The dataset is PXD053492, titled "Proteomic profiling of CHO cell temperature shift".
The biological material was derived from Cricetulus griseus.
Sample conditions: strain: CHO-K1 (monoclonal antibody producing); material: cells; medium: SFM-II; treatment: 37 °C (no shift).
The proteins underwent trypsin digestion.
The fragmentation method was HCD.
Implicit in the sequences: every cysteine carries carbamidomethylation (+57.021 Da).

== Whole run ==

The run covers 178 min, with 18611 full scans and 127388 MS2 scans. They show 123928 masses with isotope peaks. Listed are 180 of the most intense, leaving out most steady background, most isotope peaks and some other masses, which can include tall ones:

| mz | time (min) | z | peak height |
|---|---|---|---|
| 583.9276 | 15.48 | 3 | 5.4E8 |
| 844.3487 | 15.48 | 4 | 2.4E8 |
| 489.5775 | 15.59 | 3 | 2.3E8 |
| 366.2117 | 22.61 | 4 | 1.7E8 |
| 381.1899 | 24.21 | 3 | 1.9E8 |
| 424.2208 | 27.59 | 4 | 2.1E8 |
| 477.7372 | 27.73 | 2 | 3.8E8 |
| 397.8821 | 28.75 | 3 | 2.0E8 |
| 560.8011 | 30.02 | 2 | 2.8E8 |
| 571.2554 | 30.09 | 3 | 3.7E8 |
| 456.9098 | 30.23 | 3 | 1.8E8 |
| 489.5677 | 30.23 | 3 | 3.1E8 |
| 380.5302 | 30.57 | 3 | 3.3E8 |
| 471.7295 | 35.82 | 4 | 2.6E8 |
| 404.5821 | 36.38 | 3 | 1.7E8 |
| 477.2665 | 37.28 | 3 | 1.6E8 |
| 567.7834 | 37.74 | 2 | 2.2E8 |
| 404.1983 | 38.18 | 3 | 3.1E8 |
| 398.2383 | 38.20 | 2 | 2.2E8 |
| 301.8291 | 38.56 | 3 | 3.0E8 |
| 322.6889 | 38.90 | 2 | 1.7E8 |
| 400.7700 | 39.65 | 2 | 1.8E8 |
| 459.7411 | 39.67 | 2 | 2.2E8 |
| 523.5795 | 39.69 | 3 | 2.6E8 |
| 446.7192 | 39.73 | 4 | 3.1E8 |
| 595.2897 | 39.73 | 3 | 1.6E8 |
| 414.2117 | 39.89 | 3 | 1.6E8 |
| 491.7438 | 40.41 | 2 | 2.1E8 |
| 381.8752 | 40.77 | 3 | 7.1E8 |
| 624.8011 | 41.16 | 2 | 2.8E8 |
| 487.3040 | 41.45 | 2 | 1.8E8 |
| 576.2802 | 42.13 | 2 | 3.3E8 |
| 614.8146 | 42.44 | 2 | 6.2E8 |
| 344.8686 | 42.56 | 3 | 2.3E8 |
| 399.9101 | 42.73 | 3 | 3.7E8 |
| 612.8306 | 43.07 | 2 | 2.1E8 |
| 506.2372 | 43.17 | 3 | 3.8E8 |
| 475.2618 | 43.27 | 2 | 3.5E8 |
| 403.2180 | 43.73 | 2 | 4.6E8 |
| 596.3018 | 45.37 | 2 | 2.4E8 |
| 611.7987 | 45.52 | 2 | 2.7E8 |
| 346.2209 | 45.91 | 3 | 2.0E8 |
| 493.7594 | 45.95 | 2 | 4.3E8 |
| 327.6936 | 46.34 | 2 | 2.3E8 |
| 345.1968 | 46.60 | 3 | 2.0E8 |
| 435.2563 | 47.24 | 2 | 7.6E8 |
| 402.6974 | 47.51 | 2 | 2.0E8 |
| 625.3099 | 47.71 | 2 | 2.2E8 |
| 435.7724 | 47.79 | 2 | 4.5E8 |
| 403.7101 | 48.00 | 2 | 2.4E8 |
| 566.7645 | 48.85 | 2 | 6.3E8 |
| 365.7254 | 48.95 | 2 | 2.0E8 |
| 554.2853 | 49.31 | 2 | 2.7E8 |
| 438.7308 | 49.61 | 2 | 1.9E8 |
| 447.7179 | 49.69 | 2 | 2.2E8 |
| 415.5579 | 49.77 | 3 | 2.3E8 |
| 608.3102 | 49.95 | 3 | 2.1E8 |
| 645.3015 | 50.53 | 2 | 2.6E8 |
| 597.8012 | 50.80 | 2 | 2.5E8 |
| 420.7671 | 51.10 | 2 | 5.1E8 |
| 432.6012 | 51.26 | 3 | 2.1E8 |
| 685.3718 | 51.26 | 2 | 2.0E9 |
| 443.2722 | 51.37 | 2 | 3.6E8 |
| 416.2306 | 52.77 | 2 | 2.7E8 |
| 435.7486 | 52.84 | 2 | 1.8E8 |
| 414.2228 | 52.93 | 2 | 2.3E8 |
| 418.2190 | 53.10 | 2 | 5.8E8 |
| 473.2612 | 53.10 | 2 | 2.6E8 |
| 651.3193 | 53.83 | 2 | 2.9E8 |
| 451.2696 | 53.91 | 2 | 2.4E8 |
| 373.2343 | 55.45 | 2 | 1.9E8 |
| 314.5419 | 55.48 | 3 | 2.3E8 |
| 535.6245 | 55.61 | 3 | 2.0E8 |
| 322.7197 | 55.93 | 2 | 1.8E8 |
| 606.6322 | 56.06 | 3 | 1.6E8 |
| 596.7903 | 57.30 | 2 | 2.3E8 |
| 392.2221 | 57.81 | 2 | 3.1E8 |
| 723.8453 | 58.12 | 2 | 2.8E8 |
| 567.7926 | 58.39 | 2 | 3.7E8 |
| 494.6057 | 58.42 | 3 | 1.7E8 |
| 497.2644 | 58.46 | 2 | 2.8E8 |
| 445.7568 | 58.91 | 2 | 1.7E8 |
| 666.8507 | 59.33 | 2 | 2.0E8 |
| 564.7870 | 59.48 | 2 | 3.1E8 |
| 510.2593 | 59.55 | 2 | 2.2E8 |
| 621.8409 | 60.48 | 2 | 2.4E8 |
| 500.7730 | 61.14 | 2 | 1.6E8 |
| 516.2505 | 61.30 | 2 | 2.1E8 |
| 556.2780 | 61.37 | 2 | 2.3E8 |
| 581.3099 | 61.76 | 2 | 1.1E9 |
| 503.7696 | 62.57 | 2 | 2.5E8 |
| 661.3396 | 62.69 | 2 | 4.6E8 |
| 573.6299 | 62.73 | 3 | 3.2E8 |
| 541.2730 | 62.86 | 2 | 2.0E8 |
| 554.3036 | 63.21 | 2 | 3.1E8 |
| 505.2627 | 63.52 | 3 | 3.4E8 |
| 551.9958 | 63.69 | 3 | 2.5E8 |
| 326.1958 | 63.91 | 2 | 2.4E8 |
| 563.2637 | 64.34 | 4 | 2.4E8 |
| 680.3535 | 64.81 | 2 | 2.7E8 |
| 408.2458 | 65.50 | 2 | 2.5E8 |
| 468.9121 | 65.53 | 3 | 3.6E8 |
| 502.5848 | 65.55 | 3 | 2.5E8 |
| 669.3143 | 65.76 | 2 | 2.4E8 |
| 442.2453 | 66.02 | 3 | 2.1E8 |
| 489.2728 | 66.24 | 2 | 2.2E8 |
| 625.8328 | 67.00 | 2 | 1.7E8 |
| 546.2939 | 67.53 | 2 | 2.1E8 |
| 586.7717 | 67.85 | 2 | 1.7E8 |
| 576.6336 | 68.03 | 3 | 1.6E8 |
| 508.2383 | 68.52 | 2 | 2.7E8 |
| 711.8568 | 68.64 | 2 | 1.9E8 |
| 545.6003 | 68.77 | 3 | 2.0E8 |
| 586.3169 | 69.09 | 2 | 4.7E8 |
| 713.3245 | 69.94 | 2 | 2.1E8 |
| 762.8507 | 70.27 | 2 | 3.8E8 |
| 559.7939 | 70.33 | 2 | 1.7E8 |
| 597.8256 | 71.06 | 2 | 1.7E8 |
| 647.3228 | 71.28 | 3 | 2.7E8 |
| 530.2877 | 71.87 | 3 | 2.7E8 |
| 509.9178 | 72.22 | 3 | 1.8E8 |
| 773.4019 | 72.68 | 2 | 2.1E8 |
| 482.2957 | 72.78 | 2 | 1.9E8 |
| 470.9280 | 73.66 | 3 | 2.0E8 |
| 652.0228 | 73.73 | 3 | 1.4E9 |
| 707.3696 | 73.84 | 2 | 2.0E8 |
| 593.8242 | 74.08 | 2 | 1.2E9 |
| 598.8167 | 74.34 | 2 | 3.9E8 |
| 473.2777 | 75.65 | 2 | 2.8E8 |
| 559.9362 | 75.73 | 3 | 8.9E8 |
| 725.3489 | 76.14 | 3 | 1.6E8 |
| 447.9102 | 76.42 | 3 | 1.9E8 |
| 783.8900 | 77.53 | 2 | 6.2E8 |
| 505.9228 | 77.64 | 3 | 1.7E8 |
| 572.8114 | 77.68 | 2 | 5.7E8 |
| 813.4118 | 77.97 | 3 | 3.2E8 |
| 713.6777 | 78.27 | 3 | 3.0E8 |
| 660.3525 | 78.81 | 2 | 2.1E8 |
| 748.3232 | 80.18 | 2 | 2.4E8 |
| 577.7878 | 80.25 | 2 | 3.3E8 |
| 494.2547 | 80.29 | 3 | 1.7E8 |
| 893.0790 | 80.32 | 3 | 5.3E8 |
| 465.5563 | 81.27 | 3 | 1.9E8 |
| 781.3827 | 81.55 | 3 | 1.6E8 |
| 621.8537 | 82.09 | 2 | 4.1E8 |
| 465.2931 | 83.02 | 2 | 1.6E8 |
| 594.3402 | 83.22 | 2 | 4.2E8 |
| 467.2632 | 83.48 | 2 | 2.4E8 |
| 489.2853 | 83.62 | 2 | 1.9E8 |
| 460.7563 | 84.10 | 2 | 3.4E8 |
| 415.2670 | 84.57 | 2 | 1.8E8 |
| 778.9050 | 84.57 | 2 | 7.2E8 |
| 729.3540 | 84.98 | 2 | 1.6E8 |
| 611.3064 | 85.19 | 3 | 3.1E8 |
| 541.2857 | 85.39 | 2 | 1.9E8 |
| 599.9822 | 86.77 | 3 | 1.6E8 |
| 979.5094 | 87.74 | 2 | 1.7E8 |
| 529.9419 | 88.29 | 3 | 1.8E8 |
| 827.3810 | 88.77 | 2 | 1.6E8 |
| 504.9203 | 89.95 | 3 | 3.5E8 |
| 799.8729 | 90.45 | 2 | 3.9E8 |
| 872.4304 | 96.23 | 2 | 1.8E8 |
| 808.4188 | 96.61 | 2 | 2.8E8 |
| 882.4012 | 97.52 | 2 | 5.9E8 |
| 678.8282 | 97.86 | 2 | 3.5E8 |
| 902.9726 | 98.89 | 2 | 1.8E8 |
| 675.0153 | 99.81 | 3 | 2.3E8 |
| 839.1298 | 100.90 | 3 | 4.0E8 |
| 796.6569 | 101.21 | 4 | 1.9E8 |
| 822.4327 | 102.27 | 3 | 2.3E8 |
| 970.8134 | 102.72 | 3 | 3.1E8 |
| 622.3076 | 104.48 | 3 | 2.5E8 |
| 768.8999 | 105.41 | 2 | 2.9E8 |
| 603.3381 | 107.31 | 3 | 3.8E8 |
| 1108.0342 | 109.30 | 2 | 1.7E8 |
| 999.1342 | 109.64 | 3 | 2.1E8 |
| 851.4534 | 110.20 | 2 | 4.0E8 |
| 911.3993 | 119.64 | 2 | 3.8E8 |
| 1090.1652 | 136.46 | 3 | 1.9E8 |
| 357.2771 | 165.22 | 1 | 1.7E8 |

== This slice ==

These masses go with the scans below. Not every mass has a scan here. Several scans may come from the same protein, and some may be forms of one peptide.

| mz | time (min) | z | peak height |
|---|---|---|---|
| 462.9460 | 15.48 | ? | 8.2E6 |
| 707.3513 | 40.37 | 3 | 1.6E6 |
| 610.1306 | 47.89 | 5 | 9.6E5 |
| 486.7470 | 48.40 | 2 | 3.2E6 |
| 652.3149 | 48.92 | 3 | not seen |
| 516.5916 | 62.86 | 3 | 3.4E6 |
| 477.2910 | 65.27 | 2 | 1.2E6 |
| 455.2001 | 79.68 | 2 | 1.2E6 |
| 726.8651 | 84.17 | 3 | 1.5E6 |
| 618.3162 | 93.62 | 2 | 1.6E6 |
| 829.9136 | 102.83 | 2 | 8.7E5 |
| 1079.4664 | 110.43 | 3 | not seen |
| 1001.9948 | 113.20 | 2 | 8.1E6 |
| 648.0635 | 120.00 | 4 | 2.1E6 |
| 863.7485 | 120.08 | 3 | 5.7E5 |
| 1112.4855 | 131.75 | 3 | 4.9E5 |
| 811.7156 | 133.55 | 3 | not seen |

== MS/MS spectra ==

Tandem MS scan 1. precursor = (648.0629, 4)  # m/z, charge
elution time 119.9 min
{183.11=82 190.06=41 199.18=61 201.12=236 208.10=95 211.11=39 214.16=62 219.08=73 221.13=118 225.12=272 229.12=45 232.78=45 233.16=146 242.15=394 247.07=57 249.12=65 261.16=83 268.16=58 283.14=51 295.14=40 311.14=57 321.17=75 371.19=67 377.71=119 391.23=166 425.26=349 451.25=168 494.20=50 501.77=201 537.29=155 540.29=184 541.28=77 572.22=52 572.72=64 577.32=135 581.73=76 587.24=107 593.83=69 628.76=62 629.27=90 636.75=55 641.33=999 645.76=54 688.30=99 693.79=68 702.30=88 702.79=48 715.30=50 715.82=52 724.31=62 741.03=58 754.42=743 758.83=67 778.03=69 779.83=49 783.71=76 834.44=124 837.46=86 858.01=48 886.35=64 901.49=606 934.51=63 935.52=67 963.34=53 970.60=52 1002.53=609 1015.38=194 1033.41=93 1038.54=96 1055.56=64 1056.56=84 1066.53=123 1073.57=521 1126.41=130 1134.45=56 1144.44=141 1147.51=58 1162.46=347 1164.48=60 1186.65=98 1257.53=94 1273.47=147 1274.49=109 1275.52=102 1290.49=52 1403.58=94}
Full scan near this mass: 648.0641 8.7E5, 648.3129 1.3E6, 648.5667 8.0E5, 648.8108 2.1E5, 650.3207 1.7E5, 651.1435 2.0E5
Proposed peptide: LQEGYDHSYYFIATFITDHIR 99%
Interpreted peaks: 214.16 [a2]; 221.13 [internal TF-CO]; 225.12 [b2-NH3]; 233.16 [internal FI-CO]; 242.15 [b2]; 249.12 [internal TF]; 261.16 [internal FI]; 321.17 [y5++]; 371.19 [b3]; 377.71 [y6++]; 425.26 [y3]; 451.25 [y7++]; 501.77 [y8++]; 537.29 [y9++]; 540.29 [y4]; 593.83 [y10++]; 628.76 [b10++]; 629.27 [b10++ M+1]; 641.33 [y5]; 693.79 [b11-NH3++]; 702.30 [b11++]; 754.42 [y6]; 758.83 [b12++]; 901.49 [y7]; 1002.53 [y8]; 1055.56 [y9-H2O]; 1056.56 [y9-H2O M+1]; 1073.57 [y9]; 1186.65 [y10]; 1403.58 [b11]

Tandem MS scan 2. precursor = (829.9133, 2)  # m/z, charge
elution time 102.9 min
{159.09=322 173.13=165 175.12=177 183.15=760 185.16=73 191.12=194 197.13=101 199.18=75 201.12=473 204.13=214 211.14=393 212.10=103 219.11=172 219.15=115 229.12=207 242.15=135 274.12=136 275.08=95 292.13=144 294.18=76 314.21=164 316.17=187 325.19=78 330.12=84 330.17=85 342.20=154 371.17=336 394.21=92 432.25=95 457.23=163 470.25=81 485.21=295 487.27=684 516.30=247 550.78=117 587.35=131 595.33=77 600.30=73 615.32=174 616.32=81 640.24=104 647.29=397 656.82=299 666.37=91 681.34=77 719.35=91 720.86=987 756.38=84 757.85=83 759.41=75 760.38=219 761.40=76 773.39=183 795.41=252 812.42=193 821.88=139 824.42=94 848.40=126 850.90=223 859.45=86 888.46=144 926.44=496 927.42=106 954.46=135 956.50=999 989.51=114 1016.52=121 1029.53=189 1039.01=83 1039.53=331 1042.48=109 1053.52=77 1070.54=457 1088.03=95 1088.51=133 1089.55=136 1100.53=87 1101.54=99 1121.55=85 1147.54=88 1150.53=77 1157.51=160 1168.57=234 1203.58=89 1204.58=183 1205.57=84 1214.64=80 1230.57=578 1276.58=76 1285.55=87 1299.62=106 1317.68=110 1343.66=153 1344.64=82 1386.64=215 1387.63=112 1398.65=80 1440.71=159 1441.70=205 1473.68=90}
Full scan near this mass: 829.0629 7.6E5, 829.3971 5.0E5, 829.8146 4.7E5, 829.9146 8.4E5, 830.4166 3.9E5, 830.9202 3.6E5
Proposed peptide: FAPICNPVLCPWGK 99%
Interpreted peaks: 159.09 [immonium W]; 191.12 [a2]; 204.13 [y2]; 219.11 [b2]; 316.17 [b3]; 371.17 [internal PIC]; 485.21 [internal PICN]; 487.27 [y4]; 647.29 [y5]; 681.34 [internal PICNPV]; 720.86 [y12++]; 756.38 [y13++]; 760.38 [y6]; 859.45 [y7]; 956.50 [y8]; 1053.52 [y9-NH3]; 1070.54 [y9]; 1230.57 [y10]; 1343.66 [y11]; 1440.71 [y12]; 1441.70 [y12 M+1]

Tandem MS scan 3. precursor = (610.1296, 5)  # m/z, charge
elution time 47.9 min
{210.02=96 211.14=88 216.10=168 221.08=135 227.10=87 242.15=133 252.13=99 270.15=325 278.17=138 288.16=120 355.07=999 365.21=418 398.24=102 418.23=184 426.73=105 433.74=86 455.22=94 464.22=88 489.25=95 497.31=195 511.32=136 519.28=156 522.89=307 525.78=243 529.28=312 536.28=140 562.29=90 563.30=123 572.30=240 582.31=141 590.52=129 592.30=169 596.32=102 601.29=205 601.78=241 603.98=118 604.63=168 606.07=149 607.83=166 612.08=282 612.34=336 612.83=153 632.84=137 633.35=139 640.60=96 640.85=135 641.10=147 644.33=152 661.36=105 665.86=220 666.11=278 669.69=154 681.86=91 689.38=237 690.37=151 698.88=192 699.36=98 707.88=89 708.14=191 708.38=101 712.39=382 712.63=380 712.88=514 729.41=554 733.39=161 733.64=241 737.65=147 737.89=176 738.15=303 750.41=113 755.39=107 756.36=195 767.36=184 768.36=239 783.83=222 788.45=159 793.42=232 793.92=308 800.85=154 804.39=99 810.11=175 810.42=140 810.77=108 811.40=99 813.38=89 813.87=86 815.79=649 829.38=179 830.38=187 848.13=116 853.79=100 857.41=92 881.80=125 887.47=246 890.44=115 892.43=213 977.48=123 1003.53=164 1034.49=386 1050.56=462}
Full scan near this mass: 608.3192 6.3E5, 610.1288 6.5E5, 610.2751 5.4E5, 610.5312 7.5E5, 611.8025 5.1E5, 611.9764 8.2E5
Proposed peptide: VTSVTNPTIKPHSVPSHTLPSHPITPSSK 99%
Interpreted peaks: 270.15 [b3-H2O]; 288.16 [b3]; 365.21 [y7++]; 418.23 [y4]; 433.74 [y8++]; 519.28 [y5]; 525.78 [y10++]; 529.28 [y15+++]; 536.28 [internal PSHTL]; 562.29 [y16+++]; 632.84 [y12++]; 681.86 [b13++]; 699.36 [b7]; 712.39 [y7-NH3]; 729.41 [y7]; 793.42 [y15++]; 793.92 [y15++ M+1]; 815.79 [y23+++]; 853.79 [y24+++]; 887.47 [y25+++]; 1003.53 [y19++]; 1050.56 [y10]

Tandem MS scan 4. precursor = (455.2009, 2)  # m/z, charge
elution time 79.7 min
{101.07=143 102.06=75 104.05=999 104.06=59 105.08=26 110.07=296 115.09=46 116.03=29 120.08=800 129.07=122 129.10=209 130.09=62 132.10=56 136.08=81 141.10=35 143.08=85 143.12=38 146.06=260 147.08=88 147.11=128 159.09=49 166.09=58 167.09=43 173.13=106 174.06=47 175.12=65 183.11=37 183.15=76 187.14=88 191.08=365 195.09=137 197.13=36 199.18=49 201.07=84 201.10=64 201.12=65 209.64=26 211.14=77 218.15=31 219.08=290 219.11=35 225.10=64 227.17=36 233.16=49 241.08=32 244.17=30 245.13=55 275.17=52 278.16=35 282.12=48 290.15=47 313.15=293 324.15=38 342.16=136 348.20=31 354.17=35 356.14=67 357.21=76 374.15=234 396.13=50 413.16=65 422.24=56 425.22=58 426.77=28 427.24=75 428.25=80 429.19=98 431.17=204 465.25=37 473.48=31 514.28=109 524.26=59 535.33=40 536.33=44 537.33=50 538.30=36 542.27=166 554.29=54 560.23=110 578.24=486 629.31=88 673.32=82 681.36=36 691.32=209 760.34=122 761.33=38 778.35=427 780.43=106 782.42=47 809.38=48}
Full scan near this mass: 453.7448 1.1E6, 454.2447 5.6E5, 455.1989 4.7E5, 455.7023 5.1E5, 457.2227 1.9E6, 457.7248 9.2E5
Proposed peptide: MSIFGHSM 99%
Interpreted peaks: 104.05 [immonium M]; 110.07 [immonium H]; 120.08 [immonium F]; 167.09 [internal GH-CO]; 173.13 [internal SI-CO]; 183.11 [internal SI-H2O]; 191.08 [a2]; 195.09 [internal GH]; 201.07 [b2-H2O]; 201.12 [internal SI]; 219.08 [b2]; 225.10 [internal HS]; 342.16 [internal FGH]; 356.14 [y3-H2O]; 374.15 [y3]; 413.16 [y4-H2O]; 429.19 [internal FGHS]; 431.17 [y4]; 560.23 [y5-H2O]; 578.24 [y5]; 673.32 [b6]; 691.32 [y6]; 760.34 [b7]; 778.35 [y7]

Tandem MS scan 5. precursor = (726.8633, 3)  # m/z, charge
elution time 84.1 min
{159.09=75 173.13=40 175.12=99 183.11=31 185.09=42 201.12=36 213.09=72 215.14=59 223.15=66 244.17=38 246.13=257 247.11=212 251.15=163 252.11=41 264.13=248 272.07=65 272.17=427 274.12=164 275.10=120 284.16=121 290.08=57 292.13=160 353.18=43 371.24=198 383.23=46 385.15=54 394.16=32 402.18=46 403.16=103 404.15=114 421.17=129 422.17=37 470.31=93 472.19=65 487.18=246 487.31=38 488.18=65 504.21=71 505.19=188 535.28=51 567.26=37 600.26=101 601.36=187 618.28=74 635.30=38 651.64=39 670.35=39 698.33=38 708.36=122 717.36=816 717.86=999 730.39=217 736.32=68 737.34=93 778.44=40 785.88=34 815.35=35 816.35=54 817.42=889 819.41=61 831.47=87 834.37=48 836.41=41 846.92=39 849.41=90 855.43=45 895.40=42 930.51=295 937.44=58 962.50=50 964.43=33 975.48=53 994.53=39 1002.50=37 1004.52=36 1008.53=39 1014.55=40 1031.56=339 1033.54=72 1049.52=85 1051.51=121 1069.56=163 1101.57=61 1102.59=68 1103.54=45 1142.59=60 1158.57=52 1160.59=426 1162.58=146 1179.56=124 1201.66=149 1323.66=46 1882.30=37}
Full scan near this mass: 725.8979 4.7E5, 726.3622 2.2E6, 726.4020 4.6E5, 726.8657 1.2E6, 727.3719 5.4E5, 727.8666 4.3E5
Proposed peptide: none found

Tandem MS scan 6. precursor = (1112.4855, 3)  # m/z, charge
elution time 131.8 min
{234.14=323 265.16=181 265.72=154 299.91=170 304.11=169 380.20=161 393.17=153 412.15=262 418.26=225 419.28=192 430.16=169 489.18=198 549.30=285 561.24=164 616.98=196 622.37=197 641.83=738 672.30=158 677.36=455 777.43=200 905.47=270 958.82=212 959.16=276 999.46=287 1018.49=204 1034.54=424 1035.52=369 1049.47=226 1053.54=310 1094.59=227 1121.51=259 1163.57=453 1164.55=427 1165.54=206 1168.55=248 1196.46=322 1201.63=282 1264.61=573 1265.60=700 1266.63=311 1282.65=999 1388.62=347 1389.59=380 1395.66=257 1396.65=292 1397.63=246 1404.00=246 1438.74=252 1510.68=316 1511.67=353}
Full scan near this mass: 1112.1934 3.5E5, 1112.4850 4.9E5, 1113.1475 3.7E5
Proposed peptide: GSSTDISEDWEKDFDLDMTEEEVQMALSK 90%
Interpreted peaks: 234.14 [y2]; 304.11 [internal STD]; 380.20 [y7-NH3++]; 418.26 [y4]; 430.16 [b5-H2O]; 489.18 [internal TEEE]; 549.30 [y5]; 561.24 [b6]; 677.36 [y6]; 905.47 [y8]; 1034.54 [y9]; 1163.57 [y10]; 1264.61 [y11]; 1395.66 [y12]; 1510.68 [y13]; 1511.67 [y13 M+1]

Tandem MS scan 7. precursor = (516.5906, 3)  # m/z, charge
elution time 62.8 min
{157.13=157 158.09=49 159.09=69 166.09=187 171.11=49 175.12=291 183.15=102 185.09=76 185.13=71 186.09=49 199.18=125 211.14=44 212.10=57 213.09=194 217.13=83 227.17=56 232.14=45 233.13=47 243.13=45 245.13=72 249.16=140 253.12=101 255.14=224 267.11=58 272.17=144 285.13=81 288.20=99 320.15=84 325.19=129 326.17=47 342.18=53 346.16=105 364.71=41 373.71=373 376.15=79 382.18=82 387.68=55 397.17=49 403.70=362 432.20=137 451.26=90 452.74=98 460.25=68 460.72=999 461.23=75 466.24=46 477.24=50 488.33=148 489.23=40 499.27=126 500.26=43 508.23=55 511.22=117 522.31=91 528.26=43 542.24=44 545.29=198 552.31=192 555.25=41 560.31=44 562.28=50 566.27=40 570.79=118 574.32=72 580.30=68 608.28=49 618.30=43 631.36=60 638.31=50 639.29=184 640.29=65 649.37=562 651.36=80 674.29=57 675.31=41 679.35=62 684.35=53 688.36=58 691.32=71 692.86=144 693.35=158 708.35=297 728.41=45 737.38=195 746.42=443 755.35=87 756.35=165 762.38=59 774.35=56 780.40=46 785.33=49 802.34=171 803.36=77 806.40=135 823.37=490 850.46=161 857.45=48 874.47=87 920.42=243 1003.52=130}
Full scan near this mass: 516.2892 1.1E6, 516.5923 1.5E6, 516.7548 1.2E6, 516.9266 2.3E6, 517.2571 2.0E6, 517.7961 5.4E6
Proposed peptide: YPFHEQPPTYLR 99%
Interpreted peaks: 158.09 [y1-NH3]; 175.12 [y1]; 233.13 [a2]; 288.20 [y2]; 325.19 [y5++]; 364.71 [y6-H2O++]; 373.71 [y6++]; 382.18 [internal PFH]; 451.26 [y3]; 542.24 [internal FHEQ]; 552.31 [y4]; 562.28 [y9-NH3++]; 570.79 [y9++]; 631.36 [y5-H2O]; 639.29 [internal PFHEQ]; 649.37 [y5]; 674.29 [b5]; 684.35 [y11-NH3++]; 692.86 [y11++]; 728.41 [y6-H2O]; 746.42 [y6]; 774.35 [a6]; 785.33 [b6-NH3]; 802.34 [b6]; 857.45 [y7-NH3]; 874.47 [y7]; 1003.52 [y8]
Further peaks fit a co-eluting peptide: LPDYICPR (2+, m/z 517.26): 211.14 [b2]; 272.17 [y2]; 326.17 [b3]; 432.20 [y3]; 489.23 [b4]; 545.29 [y4]; 708.35 [y5]; 823.37 [y6]; 920.42 [y7]

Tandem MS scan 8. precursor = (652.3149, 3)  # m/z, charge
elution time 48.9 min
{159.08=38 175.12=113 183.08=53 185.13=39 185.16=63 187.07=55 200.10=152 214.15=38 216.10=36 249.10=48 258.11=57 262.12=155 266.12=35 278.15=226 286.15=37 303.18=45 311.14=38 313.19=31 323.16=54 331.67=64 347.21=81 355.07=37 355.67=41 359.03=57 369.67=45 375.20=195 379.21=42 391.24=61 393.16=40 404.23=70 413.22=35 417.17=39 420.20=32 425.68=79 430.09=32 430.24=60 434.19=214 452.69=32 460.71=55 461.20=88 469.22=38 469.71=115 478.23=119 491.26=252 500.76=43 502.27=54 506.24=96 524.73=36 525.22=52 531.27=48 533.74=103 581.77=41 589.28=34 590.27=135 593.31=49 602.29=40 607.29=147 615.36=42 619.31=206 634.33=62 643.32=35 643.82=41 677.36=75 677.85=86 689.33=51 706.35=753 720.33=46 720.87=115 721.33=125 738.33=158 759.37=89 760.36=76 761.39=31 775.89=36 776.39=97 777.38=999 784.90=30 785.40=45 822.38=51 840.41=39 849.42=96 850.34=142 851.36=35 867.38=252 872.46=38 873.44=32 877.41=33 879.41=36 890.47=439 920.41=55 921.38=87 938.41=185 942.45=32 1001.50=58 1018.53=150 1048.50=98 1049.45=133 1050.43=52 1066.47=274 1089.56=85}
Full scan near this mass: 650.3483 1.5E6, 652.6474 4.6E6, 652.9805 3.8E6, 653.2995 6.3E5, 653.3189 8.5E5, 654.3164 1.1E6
Proposed peptide: AGEEQSPAHAQSFLAQQR 90%
Interpreted peaks: 175.12 [y1]; 258.11 [b3]; 286.15 [y2-NH3]; 303.18 [y2]; 502.27 [y4]; 593.31 [y10++]; 615.36 [y5]; 677.36 [y12++]; 677.85 [y12++ M+1]; 720.87 [y13++]; 775.89 [y14-H2O++]; 776.39 [y14-NH3++]; 784.90 [y14++]; 785.40 [y14++ M+1]; 840.41 [y15-H2O++]; 849.42 [y15++]; 942.45 [y17++]

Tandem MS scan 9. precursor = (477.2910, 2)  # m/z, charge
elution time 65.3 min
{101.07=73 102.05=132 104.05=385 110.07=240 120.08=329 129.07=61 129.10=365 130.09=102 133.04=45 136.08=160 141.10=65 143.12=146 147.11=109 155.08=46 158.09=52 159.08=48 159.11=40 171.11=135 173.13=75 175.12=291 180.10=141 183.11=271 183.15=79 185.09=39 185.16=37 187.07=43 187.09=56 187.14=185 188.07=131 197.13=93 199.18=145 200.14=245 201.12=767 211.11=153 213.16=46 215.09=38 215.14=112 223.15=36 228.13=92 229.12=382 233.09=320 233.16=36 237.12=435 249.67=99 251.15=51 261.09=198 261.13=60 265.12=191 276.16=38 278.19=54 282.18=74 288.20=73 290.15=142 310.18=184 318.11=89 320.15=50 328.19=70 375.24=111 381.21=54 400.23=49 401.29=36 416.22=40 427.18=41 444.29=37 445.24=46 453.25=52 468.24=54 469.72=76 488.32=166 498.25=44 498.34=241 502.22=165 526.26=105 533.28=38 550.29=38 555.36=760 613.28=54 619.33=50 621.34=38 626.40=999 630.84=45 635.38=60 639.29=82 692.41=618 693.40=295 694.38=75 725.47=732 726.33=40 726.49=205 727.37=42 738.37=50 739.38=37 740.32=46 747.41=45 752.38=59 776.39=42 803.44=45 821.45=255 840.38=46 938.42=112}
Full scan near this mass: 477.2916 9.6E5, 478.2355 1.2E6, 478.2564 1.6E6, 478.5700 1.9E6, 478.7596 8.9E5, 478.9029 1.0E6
Proposed peptide: EVVAGPLLR 99%
Interpreted peaks: 102.05 [a1]; 158.09 [y1-NH3]; 175.12 [y1]; 201.12 [a2]; 211.11 [b2-H2O]; 228.13 [internal VAG]; 229.12 [b2]; 249.67 [y4++]; 278.19 [y5++]; 288.20 [y2]; 310.18 [b3-H2O]; 328.19 [b3]; 381.21 [b4-H2O]; 401.29 [y3]; 498.34 [y4]; 555.36 [y5]; 626.40 [y6]; 725.47 [y7]

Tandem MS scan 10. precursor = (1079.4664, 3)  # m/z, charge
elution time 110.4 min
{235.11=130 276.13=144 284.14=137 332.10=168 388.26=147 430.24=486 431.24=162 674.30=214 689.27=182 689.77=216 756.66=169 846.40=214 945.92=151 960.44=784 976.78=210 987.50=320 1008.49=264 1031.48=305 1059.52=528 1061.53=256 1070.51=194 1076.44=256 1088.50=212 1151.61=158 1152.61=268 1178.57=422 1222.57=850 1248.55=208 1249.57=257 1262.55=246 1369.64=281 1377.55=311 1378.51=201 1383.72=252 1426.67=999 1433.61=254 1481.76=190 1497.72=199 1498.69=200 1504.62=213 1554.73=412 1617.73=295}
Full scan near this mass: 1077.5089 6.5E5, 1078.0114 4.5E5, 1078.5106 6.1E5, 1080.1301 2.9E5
Proposed peptide: GCNIKGEDDSWDFGTGAGFYVNATEDPWK 90%
Interpreted peaks: 276.13 [internal AGF]; 284.14 [internal PW]; 332.10 [b3]; 430.24 [y3]; 674.30 [y5]; 689.27 [b12++]; 689.77 [b12++ M+1]; 846.40 [y7]; 960.44 [y8]; 1059.52 [y9]; 1076.44 [b10]; 1222.57 [y10]; 1369.64 [y11]; 1377.55 [b12]; 1426.67 [y12]; 1497.72 [y13]; 1554.73 [y14]
Further peaks fit a co-eluting peptide: DVGGIVLANACGPCIGQWDR (2+, m/z 1079.51): 1031.48 [y8]; 1088.50 [y9]; 1433.61 [y12]; 1617.73 [y14]

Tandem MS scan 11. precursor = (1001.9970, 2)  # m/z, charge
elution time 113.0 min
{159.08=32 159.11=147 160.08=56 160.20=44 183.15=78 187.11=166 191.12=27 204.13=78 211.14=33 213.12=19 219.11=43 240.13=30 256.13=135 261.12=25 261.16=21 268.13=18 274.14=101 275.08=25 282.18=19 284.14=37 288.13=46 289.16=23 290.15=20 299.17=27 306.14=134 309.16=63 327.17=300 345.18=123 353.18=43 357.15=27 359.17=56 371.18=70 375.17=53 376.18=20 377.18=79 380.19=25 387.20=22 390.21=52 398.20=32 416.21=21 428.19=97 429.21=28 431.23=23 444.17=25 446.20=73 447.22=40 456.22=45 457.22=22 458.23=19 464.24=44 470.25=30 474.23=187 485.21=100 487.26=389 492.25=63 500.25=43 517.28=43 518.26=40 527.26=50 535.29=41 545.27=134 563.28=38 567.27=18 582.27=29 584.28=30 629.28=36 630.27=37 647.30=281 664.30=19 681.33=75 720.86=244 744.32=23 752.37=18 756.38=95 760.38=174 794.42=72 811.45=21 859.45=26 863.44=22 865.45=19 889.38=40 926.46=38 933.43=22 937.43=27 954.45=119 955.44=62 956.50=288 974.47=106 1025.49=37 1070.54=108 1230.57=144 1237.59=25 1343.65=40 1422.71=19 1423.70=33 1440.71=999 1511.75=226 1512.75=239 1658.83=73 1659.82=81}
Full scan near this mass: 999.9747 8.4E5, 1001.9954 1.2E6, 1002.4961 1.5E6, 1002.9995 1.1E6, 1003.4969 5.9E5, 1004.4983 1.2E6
Relative to scan 2, this peptide measures about 344.17 Da heavier. Shared peaks include that scan's y7, y8, y9, y10, y11, y12, y12++ and y13++. Moved by the same mass: scan 2's b2 to 563.28 (b6 here).
Proposed peptide: SVSAFAPICNPVLCPWGK 99%
Interpreted peaks: 159.08 [internal SA]; 159.11 [a2]; 183.15 [internal PI-CO]; 187.11 [b2]; 191.12 [internal AF-CO]; 204.13 [y2]; 211.14 [internal PI]; 219.11 [internal AF]; 256.13 [b3-H2O]; 274.14 [b3]; 275.08 [internal CN]; 282.18 [internal API]; 284.14 [internal PW]; 288.13 [internal SAF-H2O]; 290.15 [internal AFA]; 306.14 [internal SAF]; 327.17 [b4-H2O]; 345.18 [b4]; 377.18 [internal SAFA]; 387.20 [internal AFAP]; 390.21 [y3]; 444.17 [internal CPW]; 474.23 [b5-H2O]; 485.21 [internal PICN]; 487.26 [y4]; 492.25 [b5]; 527.26 [y9-NH3++]; 535.29 [a6]; 545.27 [b6-H2O]; 563.28 [b6]; 582.27 [internal PICNP]; 630.27 [y5-NH3]; 647.30 [y5]; 681.33 [internal PICNPV]; 720.86 [y12++]; 756.38 [y13++]; 760.38 [y6]; 859.45 [y7]; 956.50 [y8]; 1070.54 [y9]; 1230.57 [y10]; 1343.65 [y11]; 1440.71 [y12]; 1511.75 [y13]; 1512.75 [y13 M+1]

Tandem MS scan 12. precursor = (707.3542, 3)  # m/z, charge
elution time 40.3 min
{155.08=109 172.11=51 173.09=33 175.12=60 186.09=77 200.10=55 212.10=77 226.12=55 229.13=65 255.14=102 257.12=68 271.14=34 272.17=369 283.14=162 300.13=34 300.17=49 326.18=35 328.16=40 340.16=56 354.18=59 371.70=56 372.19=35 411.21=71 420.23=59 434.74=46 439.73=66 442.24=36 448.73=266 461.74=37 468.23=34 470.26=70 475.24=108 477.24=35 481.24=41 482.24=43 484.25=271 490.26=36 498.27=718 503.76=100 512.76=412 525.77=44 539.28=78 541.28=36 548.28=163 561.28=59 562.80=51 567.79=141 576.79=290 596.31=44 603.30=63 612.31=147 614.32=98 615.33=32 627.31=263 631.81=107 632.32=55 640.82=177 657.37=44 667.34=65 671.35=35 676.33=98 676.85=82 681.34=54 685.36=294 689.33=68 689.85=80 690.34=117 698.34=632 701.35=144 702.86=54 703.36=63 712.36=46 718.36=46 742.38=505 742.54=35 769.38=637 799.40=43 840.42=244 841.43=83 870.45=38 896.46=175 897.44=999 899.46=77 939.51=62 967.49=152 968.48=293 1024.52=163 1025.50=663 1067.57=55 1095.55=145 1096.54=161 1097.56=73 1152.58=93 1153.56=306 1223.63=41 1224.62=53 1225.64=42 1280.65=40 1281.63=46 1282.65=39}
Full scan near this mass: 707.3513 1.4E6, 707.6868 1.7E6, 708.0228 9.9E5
Proposed peptide: LRGDTAAGPGAGAGAGAAAEPEPR 99%
Interpreted peaks: 155.08 [internal GP]; 173.09 [internal TA]; 175.12 [y1]; 186.09 [internal GAG]; 200.10 [internal AAG]; 212.10 [internal GPG]; 226.12 [internal AGP]; 255.14 [y2-NH3]; 257.12 [internal GAGA]; 271.14 [internal AGAA]; 272.17 [y2]; 283.14 [internal AGPG]; 371.70 [b8++]; 420.23 [b9++]; 439.73 [b10-H2O++]; 442.24 [b4]; 448.73 [b10++]; 475.24 [b11-H2O++]; 481.24 [y4-NH3]; 484.25 [b11++]; 498.27 [y4]; 503.76 [b12-H2O++]; 512.76 [b12++]; 539.28 [b13-H2O++]; 548.28 [b13++]; 567.79 [b14-H2O++]; 576.79 [b14++]; 596.31 [b6-H2O]; 603.30 [b15-H2O++]; 612.31 [b15++]; 614.32 [b6]; 627.31 [y5]; 631.81 [b16-H2O++]; 640.82 [b16++]; 657.37 [a7]; 676.33 [b17++]; 685.36 [b7]; 689.85 [y16++]; 698.34 [y6]; 701.35 [parent-H2O+++]; 702.86 [b18-H2O++]; 703.36 [b18-H2O++ M+1]; 718.36 [y17++]; 742.38 [b8]; 769.38 [y7]; 840.42 [y8]; 896.46 [b10]; 897.44 [y9]; 967.49 [b11]; 968.48 [y10]; 1024.52 [b12]; 1025.50 [y11]; 1095.55 [b13]; 1096.54 [y12]; 1152.58 [b14]; 1153.56 [y13]; 1280.65 [b16]; 1281.63 [y15]

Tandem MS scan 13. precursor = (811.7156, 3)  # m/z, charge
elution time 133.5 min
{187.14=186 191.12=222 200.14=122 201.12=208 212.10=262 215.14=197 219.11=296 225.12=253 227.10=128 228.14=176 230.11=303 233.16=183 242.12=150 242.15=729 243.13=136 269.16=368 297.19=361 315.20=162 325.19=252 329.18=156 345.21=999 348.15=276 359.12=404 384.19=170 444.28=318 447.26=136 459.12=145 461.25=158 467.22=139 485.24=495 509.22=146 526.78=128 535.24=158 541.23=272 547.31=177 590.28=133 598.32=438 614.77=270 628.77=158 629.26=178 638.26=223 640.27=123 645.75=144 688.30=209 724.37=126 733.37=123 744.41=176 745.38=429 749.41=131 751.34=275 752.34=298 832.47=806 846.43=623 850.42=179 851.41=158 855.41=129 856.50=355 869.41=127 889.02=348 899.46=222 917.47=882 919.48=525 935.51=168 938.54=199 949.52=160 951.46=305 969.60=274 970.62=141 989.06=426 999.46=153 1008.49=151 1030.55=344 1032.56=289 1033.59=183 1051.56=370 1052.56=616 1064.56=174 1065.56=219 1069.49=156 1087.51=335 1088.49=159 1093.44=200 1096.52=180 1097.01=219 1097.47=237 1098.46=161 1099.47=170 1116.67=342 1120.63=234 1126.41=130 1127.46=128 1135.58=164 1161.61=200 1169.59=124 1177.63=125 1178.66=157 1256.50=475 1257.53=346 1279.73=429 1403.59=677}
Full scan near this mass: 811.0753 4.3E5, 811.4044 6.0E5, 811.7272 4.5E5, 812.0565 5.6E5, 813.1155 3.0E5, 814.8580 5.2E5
Relative to scan 1, the neutral mass is about 156.10 Da lighter. Shared peaks include scan 1's b2, b10++ and b11. Moved by the same mass: that scan's y3 to 269.16 (y2 here), y4 to 384.19 (y3 here), y5 to 485.24 (y4 here), y6 to 598.32 (y5 here), y7 to 745.38 (y6 here).
Proposed peptide: LQEGYDHSYYFIATFITDHI 99%
Interpreted peaks: 225.12 [b2-NH3]; 242.15 [b2]; 269.16 [y2]; 384.19 [y3]; 467.22 [y4-H2O]; 485.24 [y4]; 598.32 [y5]; 628.77 [b10++]; 688.30 [b6-H2O]; 745.38 [y6]; 846.43 [y7]; 855.41 [y14-H2O++]; 899.46 [y8-H2O]; 917.47 [y8]; 1030.55 [y9]; 1087.51 [y18-H2O++]; 1093.44 [b9]; 1096.52 [y18++]; 1177.63 [y10]; 1256.50 [b10]; 1403.59 [b11]

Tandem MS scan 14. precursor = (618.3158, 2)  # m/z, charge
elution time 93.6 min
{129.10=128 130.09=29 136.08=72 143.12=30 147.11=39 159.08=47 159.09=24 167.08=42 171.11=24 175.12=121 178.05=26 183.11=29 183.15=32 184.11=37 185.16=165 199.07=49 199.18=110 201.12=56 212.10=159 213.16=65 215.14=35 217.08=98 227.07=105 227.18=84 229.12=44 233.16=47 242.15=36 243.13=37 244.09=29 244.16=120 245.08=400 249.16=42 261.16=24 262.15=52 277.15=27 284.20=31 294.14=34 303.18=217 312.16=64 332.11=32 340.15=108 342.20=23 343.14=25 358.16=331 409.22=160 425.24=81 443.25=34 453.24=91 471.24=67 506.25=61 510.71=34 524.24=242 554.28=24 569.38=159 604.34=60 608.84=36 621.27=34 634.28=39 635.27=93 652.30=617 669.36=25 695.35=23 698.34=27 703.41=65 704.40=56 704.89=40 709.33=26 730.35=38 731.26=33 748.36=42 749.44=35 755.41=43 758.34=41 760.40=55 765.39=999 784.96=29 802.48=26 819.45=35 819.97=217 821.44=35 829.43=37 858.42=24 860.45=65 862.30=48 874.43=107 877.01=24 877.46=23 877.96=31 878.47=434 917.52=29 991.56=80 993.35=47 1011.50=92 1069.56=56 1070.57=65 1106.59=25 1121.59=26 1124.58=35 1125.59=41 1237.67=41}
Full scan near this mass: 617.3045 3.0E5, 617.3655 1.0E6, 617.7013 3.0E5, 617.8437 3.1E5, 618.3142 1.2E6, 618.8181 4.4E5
Proposed peptide: EDLLLQDFSR 99%
Interpreted peaks: 175.12 [y1]; 199.18 [internal LL-CO]; 201.12 [internal DL-CO]; 217.08 [a2]; 227.07 [b2-H2O]; 227.18 [internal LL]; 229.12 [internal DL]; 242.15 [internal LQ]; 244.09 [internal QD]; 245.08 [b2]; 262.15 [y2]; 340.15 [b3-H2O]; 342.20 [internal DLL]; 358.16 [b3]; 409.22 [y3]; 443.25 [a4]; 453.24 [b4-H2O]; 471.24 [b4]; 524.24 [y4]; 635.27 [y5-NH3]; 652.30 [y5]; 748.36 [y6-NH3]; 765.39 [y6]; 878.47 [y7]; 991.56 [y8]; 1106.59 [y9]

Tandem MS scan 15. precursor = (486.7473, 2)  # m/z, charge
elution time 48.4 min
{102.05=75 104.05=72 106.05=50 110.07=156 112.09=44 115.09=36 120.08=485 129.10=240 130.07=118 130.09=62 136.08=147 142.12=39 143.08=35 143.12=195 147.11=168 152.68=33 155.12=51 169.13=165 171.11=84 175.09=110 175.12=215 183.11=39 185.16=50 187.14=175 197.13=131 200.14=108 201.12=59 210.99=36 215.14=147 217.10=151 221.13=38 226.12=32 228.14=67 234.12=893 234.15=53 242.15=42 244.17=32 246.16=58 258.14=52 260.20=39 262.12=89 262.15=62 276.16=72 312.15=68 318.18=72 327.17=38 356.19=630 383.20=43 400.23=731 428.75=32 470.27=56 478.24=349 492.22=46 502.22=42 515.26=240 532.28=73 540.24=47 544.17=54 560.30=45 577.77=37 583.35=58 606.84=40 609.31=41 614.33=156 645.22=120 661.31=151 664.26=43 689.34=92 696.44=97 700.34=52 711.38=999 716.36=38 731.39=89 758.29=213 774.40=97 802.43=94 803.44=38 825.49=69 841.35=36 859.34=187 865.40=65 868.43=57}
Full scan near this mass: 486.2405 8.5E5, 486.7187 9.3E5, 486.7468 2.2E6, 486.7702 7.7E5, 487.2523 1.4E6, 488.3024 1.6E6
Proposed peptide: NFPVDPQR 98%
Interpreted peaks: 112.09 [immonium R-NH3]; 120.08 [immonium F]; 169.13 [internal PV-CO]; 175.12 [y1]; 197.13 [internal PV]; 226.12 [internal PQ]; 234.12 [a2]; 262.12 [b2]; 312.15 [internal PVD]; 356.19 [y6++]; 383.20 [y3-NH3]; 400.23 [y3]; 515.26 [y4]; 614.33 [y5]; 711.38 [y6]

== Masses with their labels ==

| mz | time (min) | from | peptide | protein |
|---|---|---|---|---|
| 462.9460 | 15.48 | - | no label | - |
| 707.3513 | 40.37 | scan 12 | LRGDTAAGPGAGAGAGAAAEPEPR | Nxn |
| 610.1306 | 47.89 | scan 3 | VTSVTNPTIKPHSVPSHTLPSHPITPSSK | Arhgef7 |
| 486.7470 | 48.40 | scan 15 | NFPVDPQR | S-formylglutathione hydrolase (A0A8C2MAB2) |
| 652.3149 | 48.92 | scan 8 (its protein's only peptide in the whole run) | AGEEQSPAHAQSFLAQQR | Hook2 (rests on one peptide) |
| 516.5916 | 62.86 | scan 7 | YPFHEQPPTYLR | Lmf2 |
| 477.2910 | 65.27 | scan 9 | EVVAGPLLR | Nxn |
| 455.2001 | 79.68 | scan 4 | MSIFGHSM | S-formylglutathione hydrolase (A0A8C2MAB2) |
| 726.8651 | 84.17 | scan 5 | no label | - |
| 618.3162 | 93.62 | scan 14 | EDLLLQDFSR | Ssr3 |
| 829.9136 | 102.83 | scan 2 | FAPICNPVLCPWGK | S-formylglutathione hydrolase (A0A8C2MAB2) |
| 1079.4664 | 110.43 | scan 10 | GCNIKGEDDSWDFGTGAGFYVNATEDPWK | S-formylglutathione hydrolase (A0A8C2MAB2) |
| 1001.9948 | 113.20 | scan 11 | SVSAFAPICNPVLCPWGK | S-formylglutathione hydrolase (A0A8C2MAB2) |
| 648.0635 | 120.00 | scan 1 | LQEGYDHSYYFIATFITDHIR | S-formylglutathione hydrolase (A0A8C2MAB2) |
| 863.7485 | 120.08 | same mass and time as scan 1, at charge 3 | LQEGYDHSYYFIATFITDHIR | S-formylglutathione hydrolase (A0A8C2MAB2) |
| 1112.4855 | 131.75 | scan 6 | GSSTDISEDWEKDFDLDMTEEEVQMALSK | Bsdc1 |
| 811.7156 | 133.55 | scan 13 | LQEGYDHSYYFIATFITDHI | S-formylglutathione hydrolase (A0A8C2MAB2) |

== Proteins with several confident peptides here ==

- Scans 1, 2, 4, 10, 11, 13 and 15: 7 peptides of S-formylglutathione hydrolase (A0A8C2MAB2). These scans cover residues 97-125, 145-160, 178-195 and 264-284 of its 292 residues.
- Scans 9 and 12: 2 peptides of Nucleoredoxin (Nxn, A0A8C2M2Q5). These scans cover residues 60-83 and 172-180 of its 435 residues.